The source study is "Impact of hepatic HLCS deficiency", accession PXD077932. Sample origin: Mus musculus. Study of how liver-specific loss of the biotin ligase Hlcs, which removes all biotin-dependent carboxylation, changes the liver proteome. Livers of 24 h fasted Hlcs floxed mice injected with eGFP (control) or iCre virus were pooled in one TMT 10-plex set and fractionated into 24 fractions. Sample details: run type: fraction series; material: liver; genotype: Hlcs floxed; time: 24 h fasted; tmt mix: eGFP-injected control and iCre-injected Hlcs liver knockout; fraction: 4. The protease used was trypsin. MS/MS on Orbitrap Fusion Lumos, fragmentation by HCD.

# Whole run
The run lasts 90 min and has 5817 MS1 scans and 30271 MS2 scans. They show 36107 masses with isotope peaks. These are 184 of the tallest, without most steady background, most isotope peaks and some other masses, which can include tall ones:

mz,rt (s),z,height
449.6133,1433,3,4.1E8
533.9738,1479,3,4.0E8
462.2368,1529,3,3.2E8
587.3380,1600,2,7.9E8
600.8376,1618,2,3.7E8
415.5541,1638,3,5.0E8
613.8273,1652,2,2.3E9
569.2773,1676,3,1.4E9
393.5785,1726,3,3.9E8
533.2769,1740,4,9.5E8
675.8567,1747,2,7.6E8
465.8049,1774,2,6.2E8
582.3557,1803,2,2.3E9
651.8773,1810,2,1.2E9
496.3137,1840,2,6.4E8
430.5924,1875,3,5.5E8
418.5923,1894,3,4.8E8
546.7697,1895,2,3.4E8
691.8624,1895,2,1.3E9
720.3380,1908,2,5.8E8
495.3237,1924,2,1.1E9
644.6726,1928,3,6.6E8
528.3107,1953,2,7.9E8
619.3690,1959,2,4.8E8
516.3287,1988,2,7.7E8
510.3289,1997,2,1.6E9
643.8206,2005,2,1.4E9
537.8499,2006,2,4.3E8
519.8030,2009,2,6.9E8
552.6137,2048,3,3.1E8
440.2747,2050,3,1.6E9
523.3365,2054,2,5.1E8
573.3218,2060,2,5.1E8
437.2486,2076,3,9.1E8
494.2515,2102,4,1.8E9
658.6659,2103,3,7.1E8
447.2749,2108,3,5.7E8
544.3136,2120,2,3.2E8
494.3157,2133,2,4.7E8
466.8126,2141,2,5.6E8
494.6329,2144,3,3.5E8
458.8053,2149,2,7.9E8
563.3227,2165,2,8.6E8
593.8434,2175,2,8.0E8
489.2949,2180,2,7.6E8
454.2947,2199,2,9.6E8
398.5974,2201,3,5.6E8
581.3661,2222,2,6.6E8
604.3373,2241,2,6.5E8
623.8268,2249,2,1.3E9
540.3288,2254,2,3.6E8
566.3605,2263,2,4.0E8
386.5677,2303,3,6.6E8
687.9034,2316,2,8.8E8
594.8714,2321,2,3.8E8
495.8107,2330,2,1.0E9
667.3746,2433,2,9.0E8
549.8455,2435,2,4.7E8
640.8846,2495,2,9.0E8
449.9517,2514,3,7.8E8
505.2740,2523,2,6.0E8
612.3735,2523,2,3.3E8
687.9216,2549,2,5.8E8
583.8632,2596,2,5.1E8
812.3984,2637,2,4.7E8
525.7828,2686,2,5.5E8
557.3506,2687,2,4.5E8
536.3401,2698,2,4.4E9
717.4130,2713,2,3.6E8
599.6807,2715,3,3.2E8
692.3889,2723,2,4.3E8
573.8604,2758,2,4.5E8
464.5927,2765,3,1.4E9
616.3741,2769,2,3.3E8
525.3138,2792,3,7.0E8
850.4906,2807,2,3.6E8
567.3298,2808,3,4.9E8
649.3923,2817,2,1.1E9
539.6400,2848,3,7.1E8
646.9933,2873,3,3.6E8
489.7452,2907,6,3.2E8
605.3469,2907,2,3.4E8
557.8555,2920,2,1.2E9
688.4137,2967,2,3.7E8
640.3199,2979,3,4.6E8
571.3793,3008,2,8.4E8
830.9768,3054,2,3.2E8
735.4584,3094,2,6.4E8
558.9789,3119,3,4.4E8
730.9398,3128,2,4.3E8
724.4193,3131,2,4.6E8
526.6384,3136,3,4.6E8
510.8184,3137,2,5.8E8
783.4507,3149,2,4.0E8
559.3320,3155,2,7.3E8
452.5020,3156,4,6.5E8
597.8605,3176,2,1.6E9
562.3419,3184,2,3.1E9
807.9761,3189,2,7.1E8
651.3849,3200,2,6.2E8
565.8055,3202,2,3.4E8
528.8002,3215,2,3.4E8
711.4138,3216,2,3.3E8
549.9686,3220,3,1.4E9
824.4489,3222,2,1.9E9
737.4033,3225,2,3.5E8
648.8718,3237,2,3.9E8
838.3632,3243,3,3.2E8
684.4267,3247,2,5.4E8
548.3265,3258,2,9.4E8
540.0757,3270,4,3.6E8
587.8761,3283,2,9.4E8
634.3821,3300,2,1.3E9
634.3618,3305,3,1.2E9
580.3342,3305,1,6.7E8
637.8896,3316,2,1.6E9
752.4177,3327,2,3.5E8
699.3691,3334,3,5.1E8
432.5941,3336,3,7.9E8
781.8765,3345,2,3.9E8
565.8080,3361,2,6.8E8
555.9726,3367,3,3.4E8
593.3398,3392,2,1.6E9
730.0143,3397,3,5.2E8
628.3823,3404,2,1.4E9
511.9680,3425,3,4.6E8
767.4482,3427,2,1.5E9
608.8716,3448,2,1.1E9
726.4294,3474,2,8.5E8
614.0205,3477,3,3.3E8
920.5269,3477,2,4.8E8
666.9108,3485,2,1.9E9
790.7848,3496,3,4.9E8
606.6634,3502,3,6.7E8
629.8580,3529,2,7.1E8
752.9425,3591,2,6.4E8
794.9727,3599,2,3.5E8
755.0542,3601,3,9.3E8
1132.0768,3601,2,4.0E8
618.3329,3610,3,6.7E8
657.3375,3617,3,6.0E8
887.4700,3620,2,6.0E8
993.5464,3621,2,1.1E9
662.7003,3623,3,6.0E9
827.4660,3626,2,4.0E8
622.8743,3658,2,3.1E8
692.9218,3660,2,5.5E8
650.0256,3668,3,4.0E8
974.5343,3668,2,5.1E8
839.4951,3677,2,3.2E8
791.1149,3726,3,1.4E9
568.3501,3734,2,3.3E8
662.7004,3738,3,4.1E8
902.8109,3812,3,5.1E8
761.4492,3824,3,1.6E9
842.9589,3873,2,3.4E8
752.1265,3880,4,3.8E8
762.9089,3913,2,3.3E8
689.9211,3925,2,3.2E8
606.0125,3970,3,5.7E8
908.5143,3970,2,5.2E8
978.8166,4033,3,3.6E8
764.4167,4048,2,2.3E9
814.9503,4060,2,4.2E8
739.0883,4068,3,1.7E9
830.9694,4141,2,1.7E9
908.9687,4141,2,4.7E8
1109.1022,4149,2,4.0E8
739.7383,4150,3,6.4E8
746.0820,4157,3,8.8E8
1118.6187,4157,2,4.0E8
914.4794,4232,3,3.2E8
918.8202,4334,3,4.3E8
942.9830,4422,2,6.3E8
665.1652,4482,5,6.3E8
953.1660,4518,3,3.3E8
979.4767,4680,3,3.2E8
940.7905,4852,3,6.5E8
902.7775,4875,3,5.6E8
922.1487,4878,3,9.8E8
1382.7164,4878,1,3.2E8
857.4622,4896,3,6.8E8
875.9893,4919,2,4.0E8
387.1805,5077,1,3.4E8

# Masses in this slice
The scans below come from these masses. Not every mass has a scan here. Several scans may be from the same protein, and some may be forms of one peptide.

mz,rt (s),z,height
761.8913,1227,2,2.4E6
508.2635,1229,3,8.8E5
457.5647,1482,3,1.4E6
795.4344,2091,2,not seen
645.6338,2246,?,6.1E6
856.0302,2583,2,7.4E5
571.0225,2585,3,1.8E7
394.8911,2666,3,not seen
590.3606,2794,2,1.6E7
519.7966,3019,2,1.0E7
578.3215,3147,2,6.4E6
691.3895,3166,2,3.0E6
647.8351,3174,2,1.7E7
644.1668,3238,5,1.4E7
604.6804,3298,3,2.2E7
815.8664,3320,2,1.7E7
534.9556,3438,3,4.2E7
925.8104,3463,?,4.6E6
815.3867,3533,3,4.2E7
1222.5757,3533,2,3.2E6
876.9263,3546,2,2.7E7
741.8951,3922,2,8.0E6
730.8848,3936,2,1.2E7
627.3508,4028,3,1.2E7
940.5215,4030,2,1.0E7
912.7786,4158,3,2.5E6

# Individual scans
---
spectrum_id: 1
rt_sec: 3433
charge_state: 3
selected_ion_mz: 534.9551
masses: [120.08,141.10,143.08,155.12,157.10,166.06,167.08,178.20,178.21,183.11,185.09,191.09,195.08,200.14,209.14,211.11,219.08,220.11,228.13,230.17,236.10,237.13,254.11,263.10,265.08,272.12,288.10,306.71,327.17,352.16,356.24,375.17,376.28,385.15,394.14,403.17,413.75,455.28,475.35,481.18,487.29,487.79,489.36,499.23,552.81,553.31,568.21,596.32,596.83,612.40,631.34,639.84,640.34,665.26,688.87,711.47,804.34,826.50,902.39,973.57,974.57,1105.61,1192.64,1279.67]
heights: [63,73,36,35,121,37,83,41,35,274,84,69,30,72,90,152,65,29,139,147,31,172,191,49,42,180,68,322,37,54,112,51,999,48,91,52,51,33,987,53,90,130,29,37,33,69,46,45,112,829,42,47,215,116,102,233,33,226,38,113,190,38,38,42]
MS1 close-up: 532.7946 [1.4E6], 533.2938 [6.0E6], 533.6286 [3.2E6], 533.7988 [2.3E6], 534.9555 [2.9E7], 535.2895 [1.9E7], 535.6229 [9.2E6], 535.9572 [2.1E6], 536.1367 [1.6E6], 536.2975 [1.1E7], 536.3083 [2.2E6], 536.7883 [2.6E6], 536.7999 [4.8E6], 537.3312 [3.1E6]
Peptide candidates: no peptide assigned

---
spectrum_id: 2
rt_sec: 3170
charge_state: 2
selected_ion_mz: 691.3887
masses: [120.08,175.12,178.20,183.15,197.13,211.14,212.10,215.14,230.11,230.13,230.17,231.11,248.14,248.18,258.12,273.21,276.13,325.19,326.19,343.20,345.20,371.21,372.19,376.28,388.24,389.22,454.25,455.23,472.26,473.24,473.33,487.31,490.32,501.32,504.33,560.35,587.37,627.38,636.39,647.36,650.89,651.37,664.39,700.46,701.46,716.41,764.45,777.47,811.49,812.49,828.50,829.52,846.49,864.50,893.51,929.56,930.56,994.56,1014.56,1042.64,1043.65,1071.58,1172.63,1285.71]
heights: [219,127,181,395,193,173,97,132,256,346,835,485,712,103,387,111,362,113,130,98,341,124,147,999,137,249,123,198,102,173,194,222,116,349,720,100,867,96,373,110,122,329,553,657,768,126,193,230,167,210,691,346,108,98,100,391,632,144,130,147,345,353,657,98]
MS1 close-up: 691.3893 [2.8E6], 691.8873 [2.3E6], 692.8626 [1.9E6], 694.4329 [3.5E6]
Peptide candidates:
* QFLTQLM(ox)QK(tmt) | 99%
Protein: Splicing factor 3A subunit 1 (Sf3a1, Q8K4Z5)
Labelled peaks: imm. F at 120.08, whole tag at 230.17, a2 at 248.14, b2-H2O at 258.12, b2 at 276.13, LTQ-H2O internal at 325.19, LTQ internal at 343.20, b3-H2O at 371.21, b3-NH3 at 372.19, y1 at 376.28, b3 at 389.22, b4-H2O at 472.26, b4-NH3 at 473.24, y2-NH3 at 487.31, y2 at 504.33, y3-CH4SO at 587.37, y3 at 651.37, y4-CH4SO at 700.46, y4 at 764.45, y6-CH4SO at 929.56, y7-CH4SO at 1042.64

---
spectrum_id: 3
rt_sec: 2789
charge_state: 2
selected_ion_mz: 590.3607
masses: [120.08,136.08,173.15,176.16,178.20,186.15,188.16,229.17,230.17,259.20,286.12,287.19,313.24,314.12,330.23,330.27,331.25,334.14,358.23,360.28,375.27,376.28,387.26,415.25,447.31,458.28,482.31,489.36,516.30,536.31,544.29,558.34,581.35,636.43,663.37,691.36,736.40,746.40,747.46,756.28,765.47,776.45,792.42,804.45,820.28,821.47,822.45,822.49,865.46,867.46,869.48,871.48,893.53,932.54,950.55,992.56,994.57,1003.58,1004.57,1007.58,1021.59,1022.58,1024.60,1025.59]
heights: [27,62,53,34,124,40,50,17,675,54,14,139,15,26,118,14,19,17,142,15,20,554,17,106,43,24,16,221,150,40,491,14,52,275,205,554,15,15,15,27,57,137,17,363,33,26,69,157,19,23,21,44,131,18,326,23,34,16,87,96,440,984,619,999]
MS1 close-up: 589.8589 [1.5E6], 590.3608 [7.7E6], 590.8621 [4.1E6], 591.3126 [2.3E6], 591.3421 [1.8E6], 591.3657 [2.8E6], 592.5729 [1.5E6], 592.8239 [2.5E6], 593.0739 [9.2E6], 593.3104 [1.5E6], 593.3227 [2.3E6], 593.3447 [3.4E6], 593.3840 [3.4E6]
Peptide candidates:
* (tmt)-GAGEFIK(tmt) | 99%
Protein: Chloride channel CLIC-like protein 1 (Clcc1, Q99LI2)
Labelled peaks: imm. F at 120.08, whole tag at 230.17, a1 at 259.20, b1 at 287.19, a2 at 330.23, GEF internal at 334.14, b2 at 358.23, y1 at 376.28, a3 at 387.26, b3 at 415.25, y2 at 489.36, a4 at 516.30, b4 at 544.29, parent-H2O(2+) at 581.35, y3 at 636.43, a5 at 663.37, b5 at 691.36, y4-H2O at 747.46, y4 at 765.47, a6 at 776.45, b6 at 804.45, y5 at 822.49, y6 at 893.53

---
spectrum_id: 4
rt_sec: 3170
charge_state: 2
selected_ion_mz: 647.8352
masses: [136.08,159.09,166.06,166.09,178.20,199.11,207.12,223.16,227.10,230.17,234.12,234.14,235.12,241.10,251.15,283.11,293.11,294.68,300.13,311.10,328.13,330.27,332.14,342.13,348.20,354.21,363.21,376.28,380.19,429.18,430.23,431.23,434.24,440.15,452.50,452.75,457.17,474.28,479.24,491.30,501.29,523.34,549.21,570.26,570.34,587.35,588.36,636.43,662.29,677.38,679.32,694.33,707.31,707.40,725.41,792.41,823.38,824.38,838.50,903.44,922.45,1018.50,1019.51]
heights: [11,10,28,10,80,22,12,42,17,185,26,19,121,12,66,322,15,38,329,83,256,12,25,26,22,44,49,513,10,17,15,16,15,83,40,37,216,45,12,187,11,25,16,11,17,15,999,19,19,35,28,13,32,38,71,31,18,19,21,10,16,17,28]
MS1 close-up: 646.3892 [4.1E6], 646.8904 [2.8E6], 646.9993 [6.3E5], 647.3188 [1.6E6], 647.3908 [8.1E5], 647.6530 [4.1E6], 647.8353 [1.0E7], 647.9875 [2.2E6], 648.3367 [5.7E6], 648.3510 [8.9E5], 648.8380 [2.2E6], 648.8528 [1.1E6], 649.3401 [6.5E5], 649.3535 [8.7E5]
Peptide candidates: no peptide assigned

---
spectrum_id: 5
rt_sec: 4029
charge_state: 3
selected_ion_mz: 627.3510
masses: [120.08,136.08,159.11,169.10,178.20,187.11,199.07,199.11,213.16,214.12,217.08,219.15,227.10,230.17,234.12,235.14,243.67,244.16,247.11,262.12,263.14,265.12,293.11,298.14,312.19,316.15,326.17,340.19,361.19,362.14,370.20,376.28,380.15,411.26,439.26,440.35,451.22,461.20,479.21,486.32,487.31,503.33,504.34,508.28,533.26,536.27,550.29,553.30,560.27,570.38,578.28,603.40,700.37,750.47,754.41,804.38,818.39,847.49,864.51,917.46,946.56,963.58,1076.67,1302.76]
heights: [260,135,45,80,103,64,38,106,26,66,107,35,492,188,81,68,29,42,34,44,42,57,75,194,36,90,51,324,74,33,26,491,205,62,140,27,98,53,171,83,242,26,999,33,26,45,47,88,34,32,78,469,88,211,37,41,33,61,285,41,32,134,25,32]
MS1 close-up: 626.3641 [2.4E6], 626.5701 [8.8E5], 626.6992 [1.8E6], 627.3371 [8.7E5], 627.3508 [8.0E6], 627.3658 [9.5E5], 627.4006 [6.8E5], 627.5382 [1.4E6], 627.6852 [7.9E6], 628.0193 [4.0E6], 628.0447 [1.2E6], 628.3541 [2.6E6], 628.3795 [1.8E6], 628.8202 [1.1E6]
Peptide candidates:
* VSEYVPEIVNFVQK(tmt) | 99%
Protein: Cysteine--tRNA ligase, cytoplasmic (Cars1, Q9ER72)
Labelled peaks: imm. F at 120.08, imm. Y at 136.08, a2 at 159.11, b2-H2O at 169.10, b2 at 187.11, SE-H2O internal at 199.07, PE-CO internal at 199.11, IV internal at 213.16, VN internal at 214.12, SE internal at 217.08, PE internal at 227.10, whole tag at 230.17, NF-CO internal at 234.12, YV-CO internal at 235.14, y2-NH3(2+) at 244.16, NF internal at 262.12, YV internal at 263.14, EY-CO internal at 265.12, EY internal at 293.11, b3-H2O at 298.14, b3 at 316.15, VPE internal at 326.17, PEI internal at 340.19, VNF internal at 361.19, SEY-H2O internal at 362.14, y1 at 376.28, SEY internal at 380.15, VPEI internal at 439.26, a4 at 451.22, b4-H2O at 461.20, b4 at 479.21, y2-H2O at 486.32, y2-NH3 at 487.31, y2 at 504.34, a5 at 550.29, PEIVN internal at 553.30, b5-H2O at 560.27, b5 at 578.28, y3 at 603.40, PEIVNF internal at 700.37, y4 at 750.47, b7 at 804.38, y5 at 864.51, b8 at 917.46, y6-NH3 at 946.56, y6 at 963.58, y7 at 1076.67, y9 at 1302.76

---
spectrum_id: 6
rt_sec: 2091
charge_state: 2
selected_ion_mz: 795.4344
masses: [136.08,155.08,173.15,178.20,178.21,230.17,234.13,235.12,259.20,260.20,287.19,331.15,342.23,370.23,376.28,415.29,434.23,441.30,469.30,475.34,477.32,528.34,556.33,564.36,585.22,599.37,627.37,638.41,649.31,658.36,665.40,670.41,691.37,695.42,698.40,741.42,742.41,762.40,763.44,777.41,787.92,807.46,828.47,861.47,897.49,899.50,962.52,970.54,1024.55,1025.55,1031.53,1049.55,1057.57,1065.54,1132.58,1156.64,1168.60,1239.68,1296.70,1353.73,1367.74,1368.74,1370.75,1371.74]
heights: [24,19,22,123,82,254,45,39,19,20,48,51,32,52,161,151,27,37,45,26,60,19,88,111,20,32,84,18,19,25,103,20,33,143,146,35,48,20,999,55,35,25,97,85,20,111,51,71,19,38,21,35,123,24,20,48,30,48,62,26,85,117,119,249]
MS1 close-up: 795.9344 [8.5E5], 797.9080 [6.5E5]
Peptide candidates:
* (tmt)-GM(ox)VSAAYTSTK(tmt) | 99%
Protein: Perilipin-3 (Plin3, Q9DBG5)
Labelled peaks: imm. Y at 136.08, whole tag at 230.17, a1 at 259.20, b1 at 287.19, b2-CH4SO at 370.23, y1 at 376.28, b2 at 434.23, b3-CH4SO at 469.30, y2 at 477.32, b4-CH4SO at 556.33, y3 at 564.36, b5-CH4SO at 627.37, y4 at 665.40, b5 at 691.37, b6-CH4SO at 698.40, b6 at 762.40, parent-CH4SO(2+) at 763.44, y5 at 828.47, b7-CH4SO at 861.47, y6 at 899.50, b8-CH4SO at 962.52, y7 at 970.54, b9-CH4SO at 1049.55, y8 at 1057.57, y9 at 1156.64, y10-CH4SO at 1239.68

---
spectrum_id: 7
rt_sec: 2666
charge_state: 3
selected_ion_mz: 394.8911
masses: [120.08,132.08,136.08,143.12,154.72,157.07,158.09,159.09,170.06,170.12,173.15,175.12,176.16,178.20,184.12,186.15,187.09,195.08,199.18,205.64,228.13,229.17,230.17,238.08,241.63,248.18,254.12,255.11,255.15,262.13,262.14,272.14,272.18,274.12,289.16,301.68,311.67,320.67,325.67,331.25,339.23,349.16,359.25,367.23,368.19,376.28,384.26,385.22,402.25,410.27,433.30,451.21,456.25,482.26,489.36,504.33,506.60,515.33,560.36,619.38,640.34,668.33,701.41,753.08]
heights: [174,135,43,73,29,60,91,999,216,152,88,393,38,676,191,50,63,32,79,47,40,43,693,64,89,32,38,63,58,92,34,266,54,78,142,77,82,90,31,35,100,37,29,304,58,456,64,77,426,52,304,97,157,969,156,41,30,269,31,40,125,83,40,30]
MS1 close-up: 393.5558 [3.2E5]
Peptide candidates:
* (tmt)-HDWIINR | 99%
Protein: Holocytochrome c-type synthase (Hccs, P53702)
Labelled peaks: y1-NH3 at 158.09, imm. W at 159.09, y1 at 175.12, b1(2+) at 184.12, IN internal at 228.13, whole tag at 230.17, b2(2+) at 241.63, y2-NH3 at 272.14, y2 at 289.16, b3-H2O(2+) at 325.67, a1 at 339.23, b1 at 367.23, y3-NH3 at 385.22, y3 at 402.25, b2 at 482.26, y4 at 515.33, a3 at 640.34, b3 at 668.33, y5 at 701.41

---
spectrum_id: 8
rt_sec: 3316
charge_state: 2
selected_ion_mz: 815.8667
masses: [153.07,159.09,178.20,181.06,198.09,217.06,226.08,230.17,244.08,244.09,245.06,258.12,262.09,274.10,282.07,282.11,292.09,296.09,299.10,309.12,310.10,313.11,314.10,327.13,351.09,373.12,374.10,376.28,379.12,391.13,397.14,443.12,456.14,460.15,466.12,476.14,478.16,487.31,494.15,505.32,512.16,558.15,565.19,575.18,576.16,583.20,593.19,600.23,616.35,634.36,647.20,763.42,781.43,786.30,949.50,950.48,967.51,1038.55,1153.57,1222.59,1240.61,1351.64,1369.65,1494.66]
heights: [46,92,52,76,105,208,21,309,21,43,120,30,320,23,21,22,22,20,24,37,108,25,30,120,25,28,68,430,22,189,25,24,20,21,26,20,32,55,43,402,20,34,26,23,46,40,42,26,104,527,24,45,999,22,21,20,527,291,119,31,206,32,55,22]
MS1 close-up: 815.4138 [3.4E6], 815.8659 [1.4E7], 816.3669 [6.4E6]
Peptide candidates:
* M(ox)NESDAWFEEK(tmt) | 99%
Protein: Sorting nexin-2 (Snx2, Q9CWK8)
Labelled peaks: imm. W at 159.09, b2-CH4SO at 198.09, NE-H2O internal at 226.08, whole tag at 230.17, b2-H2O at 244.08, NE internal at 244.09, b2-NH3 at 245.06, AW internal at 258.12, b2 at 262.09, SDA internal at 274.10, b3-CH4SO at 327.13, b3-H2O at 373.12, b3-NH3 at 374.10, y1 at 376.28, b3 at 391.13, b4-H2O at 460.15, b4 at 478.16, y2-H2O at 487.31, y2 at 505.32, a5 at 565.19, b5-H2O at 575.18, b5-NH3 at 576.16, b5 at 593.19, b6-CH4SO at 600.23, y3-H2O at 616.35, y3 at 634.36, b6-NH3 at 647.20, y4-H2O at 763.42, y4 at 781.43, b7-CH4SO at 786.30, y5-H2O at 949.50, y5-NH3 at 950.48, y5 at 967.51, y6 at 1038.55, y7 at 1153.57, y8-H2O at 1222.59, y8 at 1240.61, y9-H2O at 1351.64, y9 at 1369.65

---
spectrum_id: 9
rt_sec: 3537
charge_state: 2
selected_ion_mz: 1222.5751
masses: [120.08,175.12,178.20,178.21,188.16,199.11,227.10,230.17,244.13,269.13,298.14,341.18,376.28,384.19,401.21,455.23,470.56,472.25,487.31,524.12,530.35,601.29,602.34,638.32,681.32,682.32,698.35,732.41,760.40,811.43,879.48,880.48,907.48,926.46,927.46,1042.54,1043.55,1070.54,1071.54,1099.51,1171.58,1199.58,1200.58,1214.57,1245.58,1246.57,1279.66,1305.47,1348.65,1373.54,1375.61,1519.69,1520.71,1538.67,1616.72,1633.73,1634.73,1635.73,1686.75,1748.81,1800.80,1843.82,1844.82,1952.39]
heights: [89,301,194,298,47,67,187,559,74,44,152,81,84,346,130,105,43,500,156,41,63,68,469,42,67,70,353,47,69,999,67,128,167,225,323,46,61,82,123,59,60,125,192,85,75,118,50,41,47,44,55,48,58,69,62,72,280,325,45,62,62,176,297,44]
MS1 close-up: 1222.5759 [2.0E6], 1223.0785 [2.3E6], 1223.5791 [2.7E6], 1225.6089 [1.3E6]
Peptide candidates:
* K(tmt)EDGTFYEFGDDIPEAPER | 85%
* (tmt)-KEDGTFYEFGDDIPEAPER | 15%
The peaks do not settle the modification site.
Protein: Asparagine--tRNA ligase, cytoplasmic (Nars1, Q8BP47)
Labelled peaks for the first candidate: imm. F at 120.08, y1 at 175.12, PE-CO internal at 199.11, PE internal at 227.10, whole tag at 230.17, PEA internal at 298.14, y3-NH3 at 384.19, y3 at 401.21, y4-NH3 at 455.23, y4 at 472.25, b2 at 487.31, y5 at 601.29, b3 at 602.34, y6-NH3 at 681.32, y6 at 698.35, a5 at 732.41, b5 at 760.40, y7 at 811.43, a6 at 879.48, b6 at 907.48, y8 at 926.46, a7 at 1042.54, b7 at 1070.54, a8 at 1171.58, b8 at 1199.58, y11 at 1245.58, b12 at 1633.73

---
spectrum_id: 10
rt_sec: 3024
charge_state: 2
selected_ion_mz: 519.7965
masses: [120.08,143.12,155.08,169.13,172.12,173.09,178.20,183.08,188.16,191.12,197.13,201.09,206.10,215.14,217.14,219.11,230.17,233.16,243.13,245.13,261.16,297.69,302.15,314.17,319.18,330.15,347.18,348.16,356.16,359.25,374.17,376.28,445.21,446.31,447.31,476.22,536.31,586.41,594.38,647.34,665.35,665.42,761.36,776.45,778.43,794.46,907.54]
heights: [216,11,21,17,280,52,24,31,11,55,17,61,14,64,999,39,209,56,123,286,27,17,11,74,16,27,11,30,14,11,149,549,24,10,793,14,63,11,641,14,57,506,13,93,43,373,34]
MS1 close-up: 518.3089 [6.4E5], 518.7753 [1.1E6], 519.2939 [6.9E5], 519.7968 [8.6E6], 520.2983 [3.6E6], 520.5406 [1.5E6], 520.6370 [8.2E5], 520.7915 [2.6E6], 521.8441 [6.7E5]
Peptide candidates:
* MLEAFAK(tmt) | 99%
Protein: Peroxisomal carnitine O-octanoyltransferase (Crot, Q9DC50)
Labelled peaks: imm. F at 120.08, EA-CO internal at 173.09, EA-H2O internal at 183.08, AF-CO internal at 191.12, EA internal at 201.09, LE-CO internal at 215.14, a2 at 217.14, AF internal at 219.11, whole tag at 230.17, LE internal at 243.13, b2 at 245.13, LEA internal at 314.17, EAF-H2O internal at 330.15, EAF internal at 348.16, b3-H2O at 356.16, y1-NH3 at 359.25, b3 at 374.17, y1 at 376.28, b4 at 445.21, y2 at 447.31, y3 at 594.38, y4 at 665.42, y5-H2O at 776.45, y5 at 794.46, y6 at 907.54

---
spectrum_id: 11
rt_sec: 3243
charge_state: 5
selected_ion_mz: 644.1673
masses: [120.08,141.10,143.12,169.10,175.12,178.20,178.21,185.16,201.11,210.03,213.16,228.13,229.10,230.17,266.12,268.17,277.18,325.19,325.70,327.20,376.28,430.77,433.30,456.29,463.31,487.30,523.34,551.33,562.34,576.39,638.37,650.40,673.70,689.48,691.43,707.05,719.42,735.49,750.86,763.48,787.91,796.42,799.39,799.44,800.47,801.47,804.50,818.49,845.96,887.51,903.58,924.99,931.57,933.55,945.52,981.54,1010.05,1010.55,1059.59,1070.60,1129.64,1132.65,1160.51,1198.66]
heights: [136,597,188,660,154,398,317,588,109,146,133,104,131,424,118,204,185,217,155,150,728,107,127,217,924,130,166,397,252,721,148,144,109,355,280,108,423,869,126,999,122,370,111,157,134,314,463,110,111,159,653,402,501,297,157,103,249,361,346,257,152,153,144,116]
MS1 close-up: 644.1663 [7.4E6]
Peptide candidates:
* LVSRPPLPAPAVGIGTVHQQQHEDILSK(tmt) | 99%
Protein: 2-oxoadipate dehydrogenase complex component E1 (Dhtkd1, A2ATU0)
Labelled peaks: PA-CO internal at 141.10, PA internal at 169.10, a2 at 185.16, b2 at 213.16, AVG internal at 228.13, whole tag at 230.17, HQ internal at 266.12, PAV internal at 268.17, b5(2+) at 277.18, PAVG internal at 325.19, b6(2+) at 325.70, VGIG internal at 327.20, y1 at 376.28, b8(2+) at 430.77, b4 at 456.29, y2 at 463.31, y3 at 576.39, b6 at 650.40, y16(3+) at 673.70, y4 at 689.48, a7 at 735.49, b7 at 763.48, y11-NH3(2+) at 787.91, y11(2+) at 796.42, y5 at 804.50, y12(2+) at 845.96, a9 at 903.58, y14(2+) at 924.99, b9 at 931.57, y6 at 933.55, y15(2+) at 981.54, y16(2+) at 1010.05, y16(2+) isotope at 1010.55, y17(2+) at 1059.59, y7 at 1070.60, y8 at 1198.66

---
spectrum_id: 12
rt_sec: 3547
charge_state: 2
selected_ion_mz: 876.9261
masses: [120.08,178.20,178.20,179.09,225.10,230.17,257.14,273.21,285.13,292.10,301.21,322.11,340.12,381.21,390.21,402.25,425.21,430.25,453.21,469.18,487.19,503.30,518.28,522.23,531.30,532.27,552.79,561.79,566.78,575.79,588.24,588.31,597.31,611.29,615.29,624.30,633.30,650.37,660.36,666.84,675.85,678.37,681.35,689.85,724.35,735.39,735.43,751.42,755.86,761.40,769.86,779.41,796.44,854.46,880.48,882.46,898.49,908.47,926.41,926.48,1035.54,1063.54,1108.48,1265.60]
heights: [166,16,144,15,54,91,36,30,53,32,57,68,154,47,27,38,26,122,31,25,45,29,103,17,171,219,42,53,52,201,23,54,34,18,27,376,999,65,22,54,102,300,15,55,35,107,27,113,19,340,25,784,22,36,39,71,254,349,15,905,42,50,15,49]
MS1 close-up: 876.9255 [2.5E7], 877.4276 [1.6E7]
Peptide candidates: no peptide assigned

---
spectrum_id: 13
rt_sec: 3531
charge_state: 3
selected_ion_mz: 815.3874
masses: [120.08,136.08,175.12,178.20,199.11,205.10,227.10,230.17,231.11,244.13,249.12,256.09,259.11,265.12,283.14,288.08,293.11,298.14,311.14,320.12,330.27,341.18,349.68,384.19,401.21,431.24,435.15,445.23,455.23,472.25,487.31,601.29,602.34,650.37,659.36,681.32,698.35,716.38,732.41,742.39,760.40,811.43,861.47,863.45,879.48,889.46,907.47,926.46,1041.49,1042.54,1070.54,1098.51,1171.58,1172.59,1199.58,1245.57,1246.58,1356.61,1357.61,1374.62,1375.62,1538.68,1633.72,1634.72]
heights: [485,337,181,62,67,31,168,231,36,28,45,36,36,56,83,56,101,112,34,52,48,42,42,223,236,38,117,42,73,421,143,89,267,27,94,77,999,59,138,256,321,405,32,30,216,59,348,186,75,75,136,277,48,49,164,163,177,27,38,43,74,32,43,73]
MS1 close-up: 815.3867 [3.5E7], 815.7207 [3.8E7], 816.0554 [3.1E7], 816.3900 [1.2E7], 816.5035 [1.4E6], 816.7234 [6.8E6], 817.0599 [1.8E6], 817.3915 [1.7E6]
The same neutral mass as scan 9, in a different charge state and at about the same time. Recurring here: that scan's y1, y3, y4, y5, y6, y7, y8 and y11.
Peptide candidates:
* K(tmt)EDGTFYEFGDDIPEAPER | 98%
Protein: Asparagine--tRNA ligase, cytoplasmic (Nars1, Q8BP47)
Labelled peaks: imm. F at 120.08, imm. Y at 136.08, y1 at 175.12, PE-CO internal at 199.11, FG internal at 205.10, PE internal at 227.10, whole tag at 230.17, TF-H2O internal at 231.11, TF internal at 249.12, YE-CO internal at 265.12, FY-CO internal at 283.14, GDD internal at 288.08, YE internal at 293.11, PEA internal at 298.14, FY internal at 311.14, FGD internal at 320.12, a1 at 330.27, y6(2+) at 349.68, y3-NH3 at 384.19, y3 at 401.21, FGDD internal at 435.15, b6-H2O(2+) at 445.23, y4-NH3 at 455.23, y4 at 472.25, b2 at 487.31, y5 at 601.29, b3 at 602.34, b4 at 659.36, y6-NH3 at 681.32, y6 at 698.35, a5 at 732.41, b5-H2O at 742.39, b5 at 760.40, y7 at 811.43, a6 at 879.48, b6-H2O at 889.46, b6 at 907.47, y8 at 926.46, y9 at 1041.49, a7 at 1042.54, b7 at 1070.54, y10 at 1098.51, a8 at 1171.58, a8 isotope at 1172.59, b8 at 1199.58, y11 at 1245.57, y11 isotope at 1246.58, y12-H2O at 1356.61, y12-H2O isotope at 1357.61, y12 at 1374.62, b12 at 1633.72, b12 isotope at 1634.72

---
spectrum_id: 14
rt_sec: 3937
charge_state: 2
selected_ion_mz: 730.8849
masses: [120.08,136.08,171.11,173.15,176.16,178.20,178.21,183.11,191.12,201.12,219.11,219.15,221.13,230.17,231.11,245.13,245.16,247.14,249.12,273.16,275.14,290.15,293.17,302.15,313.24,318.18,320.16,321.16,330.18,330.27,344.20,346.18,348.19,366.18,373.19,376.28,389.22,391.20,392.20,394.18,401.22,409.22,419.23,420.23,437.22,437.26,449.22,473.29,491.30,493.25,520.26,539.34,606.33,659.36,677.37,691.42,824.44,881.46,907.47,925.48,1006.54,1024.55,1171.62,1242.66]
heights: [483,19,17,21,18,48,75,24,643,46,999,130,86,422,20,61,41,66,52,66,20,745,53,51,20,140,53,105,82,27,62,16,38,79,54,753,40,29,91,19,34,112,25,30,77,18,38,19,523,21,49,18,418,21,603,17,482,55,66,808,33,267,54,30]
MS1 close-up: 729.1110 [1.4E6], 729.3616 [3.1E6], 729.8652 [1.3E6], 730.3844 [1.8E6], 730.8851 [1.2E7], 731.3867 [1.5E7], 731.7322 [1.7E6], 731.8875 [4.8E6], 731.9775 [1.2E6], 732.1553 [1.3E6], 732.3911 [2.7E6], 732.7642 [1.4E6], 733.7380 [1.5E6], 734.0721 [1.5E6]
Peptide candidates:
* AFAFVTFADDK(tmt) | 99%
Protein: TAR DNA-binding protein 43 (Tardbp, Q921F2)
Labelled peaks: imm. F at 120.08, VT-H2O internal at 183.11, a2 at 191.12, VT internal at 201.12, b2 at 219.11, FV-CO internal at 219.15, TF-CO internal at 221.13, whole tag at 230.17, TF-H2O internal at 231.11, FV internal at 247.14, TF internal at 249.12, b3 at 290.15, TFA-H2O internal at 302.15, AFV internal at 318.18, TFA internal at 320.16, FVT-H2O internal at 330.18, FVT internal at 348.19, FAF internal at 366.18, y1 at 376.28, a4 at 409.22, AFVT internal at 419.23, b4 at 437.22, y2-H2O at 473.29, y2 at 491.30, y3 at 606.33, y4-H2O at 659.36, y4 at 677.37, y5 at 824.44, y6-H2O at 907.47, y6 at 925.48, y7-H2O at 1006.54, y7 at 1024.55, y8 at 1171.62, y9 at 1242.66

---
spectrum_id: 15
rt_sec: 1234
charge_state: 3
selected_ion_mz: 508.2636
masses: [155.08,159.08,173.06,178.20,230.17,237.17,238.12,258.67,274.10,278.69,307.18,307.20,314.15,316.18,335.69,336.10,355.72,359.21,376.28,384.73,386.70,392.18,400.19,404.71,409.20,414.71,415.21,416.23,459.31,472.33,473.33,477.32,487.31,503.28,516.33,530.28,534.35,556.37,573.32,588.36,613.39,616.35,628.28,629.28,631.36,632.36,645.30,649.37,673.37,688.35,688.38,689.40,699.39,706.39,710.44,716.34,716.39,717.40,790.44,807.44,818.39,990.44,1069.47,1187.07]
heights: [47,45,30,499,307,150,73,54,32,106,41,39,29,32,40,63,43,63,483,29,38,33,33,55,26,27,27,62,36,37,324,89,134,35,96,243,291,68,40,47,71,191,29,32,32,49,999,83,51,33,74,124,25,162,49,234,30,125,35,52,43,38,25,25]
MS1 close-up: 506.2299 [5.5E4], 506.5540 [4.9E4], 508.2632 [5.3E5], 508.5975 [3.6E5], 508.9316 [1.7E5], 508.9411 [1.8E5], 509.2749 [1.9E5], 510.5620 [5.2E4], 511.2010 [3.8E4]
Peptide candidates:
* (tmt)-EGNDATGDGTK(tmt) | 99%
Protein: Asparagine--tRNA ligase, cytoplasmic (Nars1, Q8BP47)
Labelled peaks: TG internal at 159.08, GD internal at 173.06, whole tag at 230.17, y3-H2O(2+) at 258.67, TGD internal at 274.10, y4-H2O(2+) at 316.18, b1 at 359.21, y1 at 376.28, b2 at 416.23, y2-H2O at 459.31, y2 at 477.32, y3-H2O at 516.33, b3 at 530.28, y3 at 534.35, b4-NH3 at 628.28, y4-H2O at 631.36, b4 at 645.30, y4 at 649.37, a5 at 688.35, y5-H2O at 688.38, y5 at 706.39, b5 at 716.34, y6 at 807.44

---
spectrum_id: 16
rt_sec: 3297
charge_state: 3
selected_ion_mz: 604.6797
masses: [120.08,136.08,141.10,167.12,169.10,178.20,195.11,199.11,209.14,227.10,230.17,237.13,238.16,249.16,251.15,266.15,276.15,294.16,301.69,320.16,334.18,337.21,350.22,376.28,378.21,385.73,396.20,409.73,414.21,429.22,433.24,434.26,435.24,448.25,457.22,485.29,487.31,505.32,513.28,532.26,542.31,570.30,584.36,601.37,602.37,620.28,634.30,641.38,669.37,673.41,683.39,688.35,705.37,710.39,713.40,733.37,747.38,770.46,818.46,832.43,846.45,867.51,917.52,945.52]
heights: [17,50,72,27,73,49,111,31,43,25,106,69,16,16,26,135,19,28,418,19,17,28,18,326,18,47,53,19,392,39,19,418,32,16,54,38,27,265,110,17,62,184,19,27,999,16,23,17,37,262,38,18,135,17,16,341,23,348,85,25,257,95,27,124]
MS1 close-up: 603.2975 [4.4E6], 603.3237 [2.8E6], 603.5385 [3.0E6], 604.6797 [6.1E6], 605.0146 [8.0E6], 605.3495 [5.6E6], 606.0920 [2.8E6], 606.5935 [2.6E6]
Peptide candidates:
* YLHVGYIVPPAPEK(tmt) | 99%
Protein: Sorting nexin-2 (Snx2, Q9CWK8)
Labelled peaks: imm. Y at 136.08, PA-CO internal at 141.10, PP-CO internal at 167.12, PA internal at 169.10, PP internal at 195.11, PE-CO internal at 199.11, HV-CO internal at 209.14, PE internal at 227.10, whole tag at 230.17, HV internal at 237.13, a2 at 249.16, LH internal at 251.15, PPA internal at 266.15, HVG internal at 294.16, y3(2+) at 301.69, VGY internal at 320.16, GYI internal at 334.18, y4(2+) at 337.21, LHV internal at 350.22, y1 at 376.28, y5(2+) at 385.73, b3-H2O at 396.20, b3 at 414.21, VGYI internal at 433.24, y6(2+) at 434.26, HVGY internal at 457.22, a4 at 485.29, y2-H2O at 487.31, y2 at 505.32, b4 at 513.28, a5 at 542.31, b5 at 570.30, y3-H2O at 584.36, y3 at 602.37, y10-H2O(2+) at 641.38, y4 at 673.41, a6 at 705.37, b6 at 733.37, y5 at 770.46, a7 at 818.46, b7 at 846.45, y6 at 867.51, a8 at 917.52, b8 at 945.52

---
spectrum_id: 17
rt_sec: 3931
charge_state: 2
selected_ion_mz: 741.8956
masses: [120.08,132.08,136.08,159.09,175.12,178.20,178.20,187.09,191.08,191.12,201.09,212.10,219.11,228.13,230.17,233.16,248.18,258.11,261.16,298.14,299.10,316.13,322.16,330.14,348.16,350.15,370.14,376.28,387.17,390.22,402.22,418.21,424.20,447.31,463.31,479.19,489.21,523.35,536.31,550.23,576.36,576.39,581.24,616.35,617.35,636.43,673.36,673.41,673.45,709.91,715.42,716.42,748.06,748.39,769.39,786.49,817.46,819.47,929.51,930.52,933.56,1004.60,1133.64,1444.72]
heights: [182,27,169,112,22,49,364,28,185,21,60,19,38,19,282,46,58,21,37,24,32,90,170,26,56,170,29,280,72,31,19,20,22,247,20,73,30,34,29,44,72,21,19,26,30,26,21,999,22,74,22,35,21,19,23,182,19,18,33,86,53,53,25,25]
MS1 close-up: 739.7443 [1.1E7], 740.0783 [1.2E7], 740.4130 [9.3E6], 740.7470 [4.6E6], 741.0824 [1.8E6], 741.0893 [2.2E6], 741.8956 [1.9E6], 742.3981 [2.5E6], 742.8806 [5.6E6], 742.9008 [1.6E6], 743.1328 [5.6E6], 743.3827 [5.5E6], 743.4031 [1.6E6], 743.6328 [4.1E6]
Peptide candidates:
* YWEAFLPEAK(tmt) | 99%
Protein: Sorting nexin-2 (Snx2, Q9CWK8) (or a close relative)
Labelled peaks: imm. F at 120.08, imm. Y at 136.08, imm. W at 159.09, AF-CO internal at 191.12, EA internal at 201.09, AF internal at 219.11, whole tag at 230.17, FL-CO internal at 233.16, FL internal at 261.16, PEA internal at 298.14, WE internal at 316.13, a2 at 322.16, EAF-H2O internal at 330.14, EAF internal at 348.16, b2 at 350.15, y1 at 376.28, WEA internal at 387.17, y2 at 447.31, b3 at 479.19, b4 at 550.23, y3 at 576.36, y4 at 673.41, y5 at 786.49, y6 at 933.56, y7 at 1004.60, y8 at 1133.64

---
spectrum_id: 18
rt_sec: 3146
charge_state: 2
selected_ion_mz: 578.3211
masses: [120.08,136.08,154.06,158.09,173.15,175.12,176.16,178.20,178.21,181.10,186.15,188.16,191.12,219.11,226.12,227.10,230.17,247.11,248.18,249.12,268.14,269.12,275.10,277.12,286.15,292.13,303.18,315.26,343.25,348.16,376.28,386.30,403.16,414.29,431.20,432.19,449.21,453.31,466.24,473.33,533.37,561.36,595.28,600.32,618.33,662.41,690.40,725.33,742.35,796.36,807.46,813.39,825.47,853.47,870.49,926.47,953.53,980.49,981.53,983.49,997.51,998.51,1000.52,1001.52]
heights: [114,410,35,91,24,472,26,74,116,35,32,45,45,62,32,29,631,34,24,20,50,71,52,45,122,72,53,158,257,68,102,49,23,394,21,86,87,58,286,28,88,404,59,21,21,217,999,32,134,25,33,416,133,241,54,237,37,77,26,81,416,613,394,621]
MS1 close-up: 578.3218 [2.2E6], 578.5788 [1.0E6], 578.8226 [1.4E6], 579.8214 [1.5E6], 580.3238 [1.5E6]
Peptide candidates:
* (tmt)-LAFEYQR | 99%
Protein: 2-oxoadipate dehydrogenase complex component E1 (Dhtkd1, A2ATU0)
Labelled peaks: imm. F at 120.08, imm. Y at 136.08, y1-NH3 at 158.09, y1 at 175.12, AF-CO internal at 191.12, AF internal at 219.11, whole tag at 230.17, FE-CO internal at 249.12, FE internal at 277.12, y2-NH3 at 286.15, YQ internal at 292.13, y2 at 303.18, a1 at 315.26, b1 at 343.25, AFE internal at 348.16, a2 at 386.30, b2 at 414.29, y3-NH3 at 449.21, y3 at 466.24, a3 at 533.37, b3 at 561.36, y4 at 595.28, a4 at 662.41, b4 at 690.40, y5-NH3 at 725.33, y5 at 742.35, y6-NH3 at 796.36, y6 at 813.39, a5 at 825.47, b5 at 853.47, a6 at 953.53, b6 at 981.53

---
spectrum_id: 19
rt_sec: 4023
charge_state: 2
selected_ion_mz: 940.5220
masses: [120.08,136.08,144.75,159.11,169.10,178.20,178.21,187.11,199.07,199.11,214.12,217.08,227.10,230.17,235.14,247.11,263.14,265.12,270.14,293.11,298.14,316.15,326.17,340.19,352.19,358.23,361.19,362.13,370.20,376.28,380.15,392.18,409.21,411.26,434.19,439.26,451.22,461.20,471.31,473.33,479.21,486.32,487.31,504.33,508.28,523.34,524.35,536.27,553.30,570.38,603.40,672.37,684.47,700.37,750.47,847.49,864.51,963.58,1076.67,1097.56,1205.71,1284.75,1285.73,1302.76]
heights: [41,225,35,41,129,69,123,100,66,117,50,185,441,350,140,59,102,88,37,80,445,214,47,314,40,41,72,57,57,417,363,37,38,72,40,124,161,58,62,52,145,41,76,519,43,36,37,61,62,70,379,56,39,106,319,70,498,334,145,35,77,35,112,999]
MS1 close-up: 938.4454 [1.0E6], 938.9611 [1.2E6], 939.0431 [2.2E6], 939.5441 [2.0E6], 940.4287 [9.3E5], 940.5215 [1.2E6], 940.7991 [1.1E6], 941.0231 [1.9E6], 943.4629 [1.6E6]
The same neutral mass as scan 5, in a different charge state and at about the same time. The peaks in common include that scan's y1, y2, y3, y4, y5, y6, y7 and y9.
Peptide candidates:
* VSEYVPEIVNFVQK(tmt) | 99%
Protein: Cysteine--tRNA ligase, cytoplasmic (Cars1, Q9ER72)
Labelled peaks: imm. F at 120.08, imm. Y at 136.08, a2 at 159.11, b2-H2O at 169.10, b2 at 187.11, SE-H2O internal at 199.07, PE-CO internal at 199.11, VN internal at 214.12, SE internal at 217.08, PE internal at 227.10, whole tag at 230.17, YV-CO internal at 235.14, YV internal at 263.14, EY-CO internal at 265.12, EY internal at 293.11, b3-H2O at 298.14, b3 at 316.15, VPE internal at 326.17, PEI internal at 340.19, VNF internal at 361.19, SEY-H2O internal at 362.13, y1 at 376.28, SEY internal at 380.15, EYV internal at 392.18, VPEI internal at 439.26, a4 at 451.22, b4-H2O at 461.20, b4 at 479.21, y2-H2O at 486.32, y2-NH3 at 487.31, y2 at 504.33, PEIVN internal at 553.30, y3 at 603.40, PEIVNF internal at 700.37, y4 at 750.47, y5 at 864.51, y6 at 963.58, y7 at 1076.67, y8 at 1205.71, y9-H2O at 1284.75, y9-NH3 at 1285.73, y9 at 1302.76

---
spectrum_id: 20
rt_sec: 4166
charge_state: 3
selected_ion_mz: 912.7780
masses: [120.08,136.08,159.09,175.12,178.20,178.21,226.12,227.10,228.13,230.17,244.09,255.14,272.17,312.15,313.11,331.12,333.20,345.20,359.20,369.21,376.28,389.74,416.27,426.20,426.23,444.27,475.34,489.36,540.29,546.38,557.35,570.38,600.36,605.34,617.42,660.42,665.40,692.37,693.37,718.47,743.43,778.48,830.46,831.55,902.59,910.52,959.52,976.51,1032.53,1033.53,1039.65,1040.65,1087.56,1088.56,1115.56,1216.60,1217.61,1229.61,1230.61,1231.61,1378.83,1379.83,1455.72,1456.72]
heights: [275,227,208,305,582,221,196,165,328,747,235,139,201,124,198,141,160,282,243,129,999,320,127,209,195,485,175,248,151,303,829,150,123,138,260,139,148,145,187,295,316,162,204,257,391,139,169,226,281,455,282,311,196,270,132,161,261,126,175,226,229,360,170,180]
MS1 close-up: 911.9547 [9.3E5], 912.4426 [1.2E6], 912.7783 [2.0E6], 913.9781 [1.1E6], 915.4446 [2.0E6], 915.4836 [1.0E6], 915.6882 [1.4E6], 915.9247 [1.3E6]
Peptide candidates:
* (tmt)-DVIWSQEEPQNM(ox)GPWSFVSPR selected as M+2 | 98%
Protein: 2-oxoadipate dehydrogenase complex component E1 (Dhtkd1, A2ATU0)
Labelled peaks: imm. F at 120.08, imm. W at 159.09, y1 at 175.12, whole tag at 230.17, y2-NH3 at 255.14, y2 at 272.17, b1 at 345.20, y3 at 359.20, a2 at 416.27, b2 at 444.27, b3 at 557.35, y5 at 605.34, y6 at 692.37, y6 isotope at 693.37, b4 at 743.43, b5 at 830.46, y9 at 1032.53, y9 isotope at 1033.53, b7 at 1087.56, b7 isotope at 1088.56, y10-CH4SO at 1115.56, b8 at 1216.60, b8 isotope at 1217.61, y11-CH4SO at 1229.61, y11-CH4SO isotope at 1230.61, y11-CH4SO 2nd isotope at 1231.61

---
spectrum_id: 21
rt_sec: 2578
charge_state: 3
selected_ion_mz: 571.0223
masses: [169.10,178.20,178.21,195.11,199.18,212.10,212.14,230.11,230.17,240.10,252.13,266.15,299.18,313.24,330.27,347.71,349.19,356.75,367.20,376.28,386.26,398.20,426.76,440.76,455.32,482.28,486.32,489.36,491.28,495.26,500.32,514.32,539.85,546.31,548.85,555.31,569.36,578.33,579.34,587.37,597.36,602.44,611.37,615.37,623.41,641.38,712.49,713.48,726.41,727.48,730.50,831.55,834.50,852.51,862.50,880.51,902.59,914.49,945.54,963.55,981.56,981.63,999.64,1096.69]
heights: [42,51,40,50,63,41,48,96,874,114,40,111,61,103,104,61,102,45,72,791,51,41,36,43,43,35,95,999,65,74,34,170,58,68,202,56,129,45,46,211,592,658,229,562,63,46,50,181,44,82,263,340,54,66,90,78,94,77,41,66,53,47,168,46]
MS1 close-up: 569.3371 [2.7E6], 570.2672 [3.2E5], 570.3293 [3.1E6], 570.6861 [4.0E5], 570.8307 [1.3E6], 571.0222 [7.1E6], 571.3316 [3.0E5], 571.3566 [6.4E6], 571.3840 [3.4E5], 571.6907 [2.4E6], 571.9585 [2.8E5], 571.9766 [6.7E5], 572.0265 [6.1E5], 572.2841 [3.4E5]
Peptide candidates:
* EQK(tmt)PPATQLLK(tmt) | 99%
Protein: Cysteine--tRNA ligase, cytoplasmic (Cars1, Q9ER72)
Labelled peaks: PA internal at 169.10, PP internal at 195.11, a2 at 230.11, whole tag at 230.17, b2-H2O at 240.10, PPA internal at 266.15, b3-H2O(2+) at 299.18, b4-H2O(2+) at 347.71, PPAT internal at 367.20, y1 at 376.28, PATQ internal at 398.20, b6(2+) at 440.76, K(tmt)P internal at 455.32, b7-H2O(2+) at 482.28, QK(tmt) internal at 486.32, y2 at 489.36, b7(2+) at 491.28, PPATQ internal at 495.26, y7(2+) at 500.32, y8-H2O(2+) at 539.85, b8-H2O(2+) at 546.31, y8(2+) at 548.85, b8(2+) at 555.31, a3 at 587.37, b3-H2O at 597.36, y3 at 602.44, b3 at 615.37, K(tmt)PPA internal at 623.41, y4-H2O at 712.49, y4-NH3 at 713.48, y9(2+) at 727.48, y4 at 730.50, y5 at 831.55, a6 at 852.51, b6-H2O at 862.50, b6 at 880.51, y6 at 902.59, b7-H2O at 963.55, b7 at 981.56, y7-H2O at 981.63, y7 at 999.64, y8 at 1096.69

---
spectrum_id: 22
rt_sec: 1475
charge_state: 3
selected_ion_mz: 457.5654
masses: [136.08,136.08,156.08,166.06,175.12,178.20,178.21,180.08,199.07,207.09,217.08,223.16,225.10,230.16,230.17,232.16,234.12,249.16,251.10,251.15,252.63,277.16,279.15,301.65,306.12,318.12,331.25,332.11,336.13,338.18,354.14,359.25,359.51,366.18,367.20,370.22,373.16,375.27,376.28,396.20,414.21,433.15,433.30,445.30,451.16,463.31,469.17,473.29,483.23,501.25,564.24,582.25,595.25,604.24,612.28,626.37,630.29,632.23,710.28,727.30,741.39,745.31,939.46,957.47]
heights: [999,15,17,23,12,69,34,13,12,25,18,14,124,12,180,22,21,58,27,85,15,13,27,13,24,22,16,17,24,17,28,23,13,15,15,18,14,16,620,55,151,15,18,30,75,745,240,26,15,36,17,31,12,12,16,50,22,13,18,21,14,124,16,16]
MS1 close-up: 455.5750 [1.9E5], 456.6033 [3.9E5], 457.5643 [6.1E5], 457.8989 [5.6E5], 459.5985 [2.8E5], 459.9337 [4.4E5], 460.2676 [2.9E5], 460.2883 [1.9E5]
Peptide candidates:
* YIHSEDYSK(tmt) | 99%
Protein: CD82 antigen (Cd82, P40237)
Labelled peaks: imm. Y at 136.08, SE-H2O internal at 199.07, HS-H2O internal at 207.09, SE internal at 217.08, y2-H2O(2+) at 223.16, HS internal at 225.10, whole tag at 230.17, y2(2+) at 232.16, a2 at 249.16, YS internal at 251.10, IH internal at 251.15, b2 at 277.16, SED internal at 332.11, HSE-H2O internal at 336.13, IHS internal at 338.18, HSE internal at 354.14, y1-NH3 at 359.25, b6(2+) at 373.16, y1 at 376.28, b3-H2O at 396.20, b3 at 414.21, y2-H2O at 445.30, y2 at 463.31, HSED internal at 469.17, b4-H2O at 483.23, b4 at 501.25, b5-H2O at 612.28, y3 at 626.37, b5 at 630.29, b6-H2O at 727.30, y4 at 741.39, b6 at 745.31, y6-H2O at 939.46, y6 at 957.47

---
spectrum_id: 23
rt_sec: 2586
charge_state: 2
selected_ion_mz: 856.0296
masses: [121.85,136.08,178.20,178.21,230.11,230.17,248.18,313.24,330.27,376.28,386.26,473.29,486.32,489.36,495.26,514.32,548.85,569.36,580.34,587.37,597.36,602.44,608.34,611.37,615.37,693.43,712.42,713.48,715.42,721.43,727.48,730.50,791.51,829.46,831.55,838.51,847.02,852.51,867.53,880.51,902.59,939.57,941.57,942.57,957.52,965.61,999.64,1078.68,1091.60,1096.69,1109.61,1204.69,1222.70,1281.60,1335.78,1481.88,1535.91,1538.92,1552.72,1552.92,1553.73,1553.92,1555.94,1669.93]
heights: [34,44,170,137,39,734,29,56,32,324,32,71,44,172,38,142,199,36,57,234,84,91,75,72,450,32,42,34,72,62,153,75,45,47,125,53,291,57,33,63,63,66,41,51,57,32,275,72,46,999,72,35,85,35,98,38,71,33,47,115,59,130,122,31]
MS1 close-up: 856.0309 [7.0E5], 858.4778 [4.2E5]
The same neutral mass as scan 21, at another charge and at about the same time. Shared peaks include scan 21's y3, y4, y5, y6, y7, y8, y8(2+) and y9(2+).
Peptide candidates:
* EQK(tmt)PPATQLLK(tmt) | 99%
Protein: Cysteine--tRNA ligase, cytoplasmic (Cars1, Q9ER72)
Labelled peaks: a2 at 230.11, whole tag at 230.17, y1 at 376.28, QK(tmt) internal at 486.32, y2 at 489.36, PPATQ internal at 495.26, y8(2+) at 548.85, a3 at 587.37, b3-H2O at 597.36, y3 at 602.44, PPATQL internal at 608.34, b3 at 615.37, b4 at 712.42, y4-NH3 at 713.48, y9(2+) at 727.48, y4 at 730.50, y10(2+) at 791.51, y5 at 831.55, parent-H2O(2+) at 847.02, a6 at 852.51, b6 at 880.51, y6 at 902.59, y7 at 999.64, y8-H2O at 1078.68, b8-H2O at 1091.60, y8 at 1096.69, b8 at 1109.61, b9-H2O at 1204.69, b9 at 1222.70, b10 at 1335.78

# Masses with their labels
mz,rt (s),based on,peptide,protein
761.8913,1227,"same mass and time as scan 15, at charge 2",(tmt)-EGNDATGDGTK(tmt),Nars1
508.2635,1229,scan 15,(tmt)-EGNDATGDGTK(tmt),Nars1
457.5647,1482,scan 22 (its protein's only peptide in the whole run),YIHSEDYSK(tmt),Cd82 (rests on one peptide)
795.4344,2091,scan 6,(tmt)-GM(ox)VSAAYTSTK(tmt),Plin3
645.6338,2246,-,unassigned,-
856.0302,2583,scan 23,EQK(tmt)PPATQLLK(tmt),Cars1
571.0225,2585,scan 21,EQK(tmt)PPATQLLK(tmt),Cars1
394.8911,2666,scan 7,(tmt)-HDWIINR,Hccs
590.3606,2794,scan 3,(tmt)-GAGEFIK(tmt),Clcc1
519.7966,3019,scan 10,MLEAFAK(tmt),Crot
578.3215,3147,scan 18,(tmt)-LAFEYQR,Dhtkd1
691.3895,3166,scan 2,QFLTQLM(ox)QK(tmt),Sf3a1
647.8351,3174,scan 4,unassigned,-
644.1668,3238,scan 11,LVSRPPLPAPAVGIGTVHQQQHEDILSK(tmt),Dhtkd1
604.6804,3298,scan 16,YLHVGYIVPPAPEK(tmt),Snx2
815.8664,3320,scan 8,M(ox)NESDAWFEEK(tmt),Snx2
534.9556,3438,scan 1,unassigned,-
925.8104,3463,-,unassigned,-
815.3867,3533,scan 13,K(tmt)EDGTFYEFGDDIPEAPER,Nars1
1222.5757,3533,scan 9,K(tmt)EDGTFYEFGDDIPEAPER (site uncertain),Nars1
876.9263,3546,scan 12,unassigned,-
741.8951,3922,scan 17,YWEAFLPEAK(tmt),Snx2 (or a close relative)
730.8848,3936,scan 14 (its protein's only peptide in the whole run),AFAFVTFADDK(tmt),Tardbp (rests on one peptide)
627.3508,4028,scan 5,VSEYVPEIVNFVQK(tmt),Cars1
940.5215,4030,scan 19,VSEYVPEIVNFVQK(tmt),Cars1
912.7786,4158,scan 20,(tmt)-DVIWSQEEPQNM(ox)GPWSFVSPR selected as M+2,Dhtkd1

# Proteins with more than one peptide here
- Scans 5, 19, 21 and 23: 2 peptides of Cysteine--tRNA ligase, cytoplasmic (Cars1, Q9ER72). These scans cover residues 200-210 and 324-337 of its 831 residues.
- Scans 8, 16 and 17: 3 peptides of Sorting nexin-2 (Snx2, Q9CWK8). These scans cover residues 198-211, 299-309 and 507-516 of its 519 residues. 1 of the peptides could also come from a close relative.
- Scans 9, 13 and 15: 2 peptides of Asparagine--tRNA ligase, cytoplasmic (Nars1, Q8BP47). These scans cover residues 23-33 and 418-436 of its 559 residues.
- Scans 11, 18 and 20: 3 peptides of 2-oxoadipate dehydrogenase complex component E1 (Dhtkd1, A2ATU0). These scans cover residues 412-418, 859-879 and 890-917 of its 921 residues.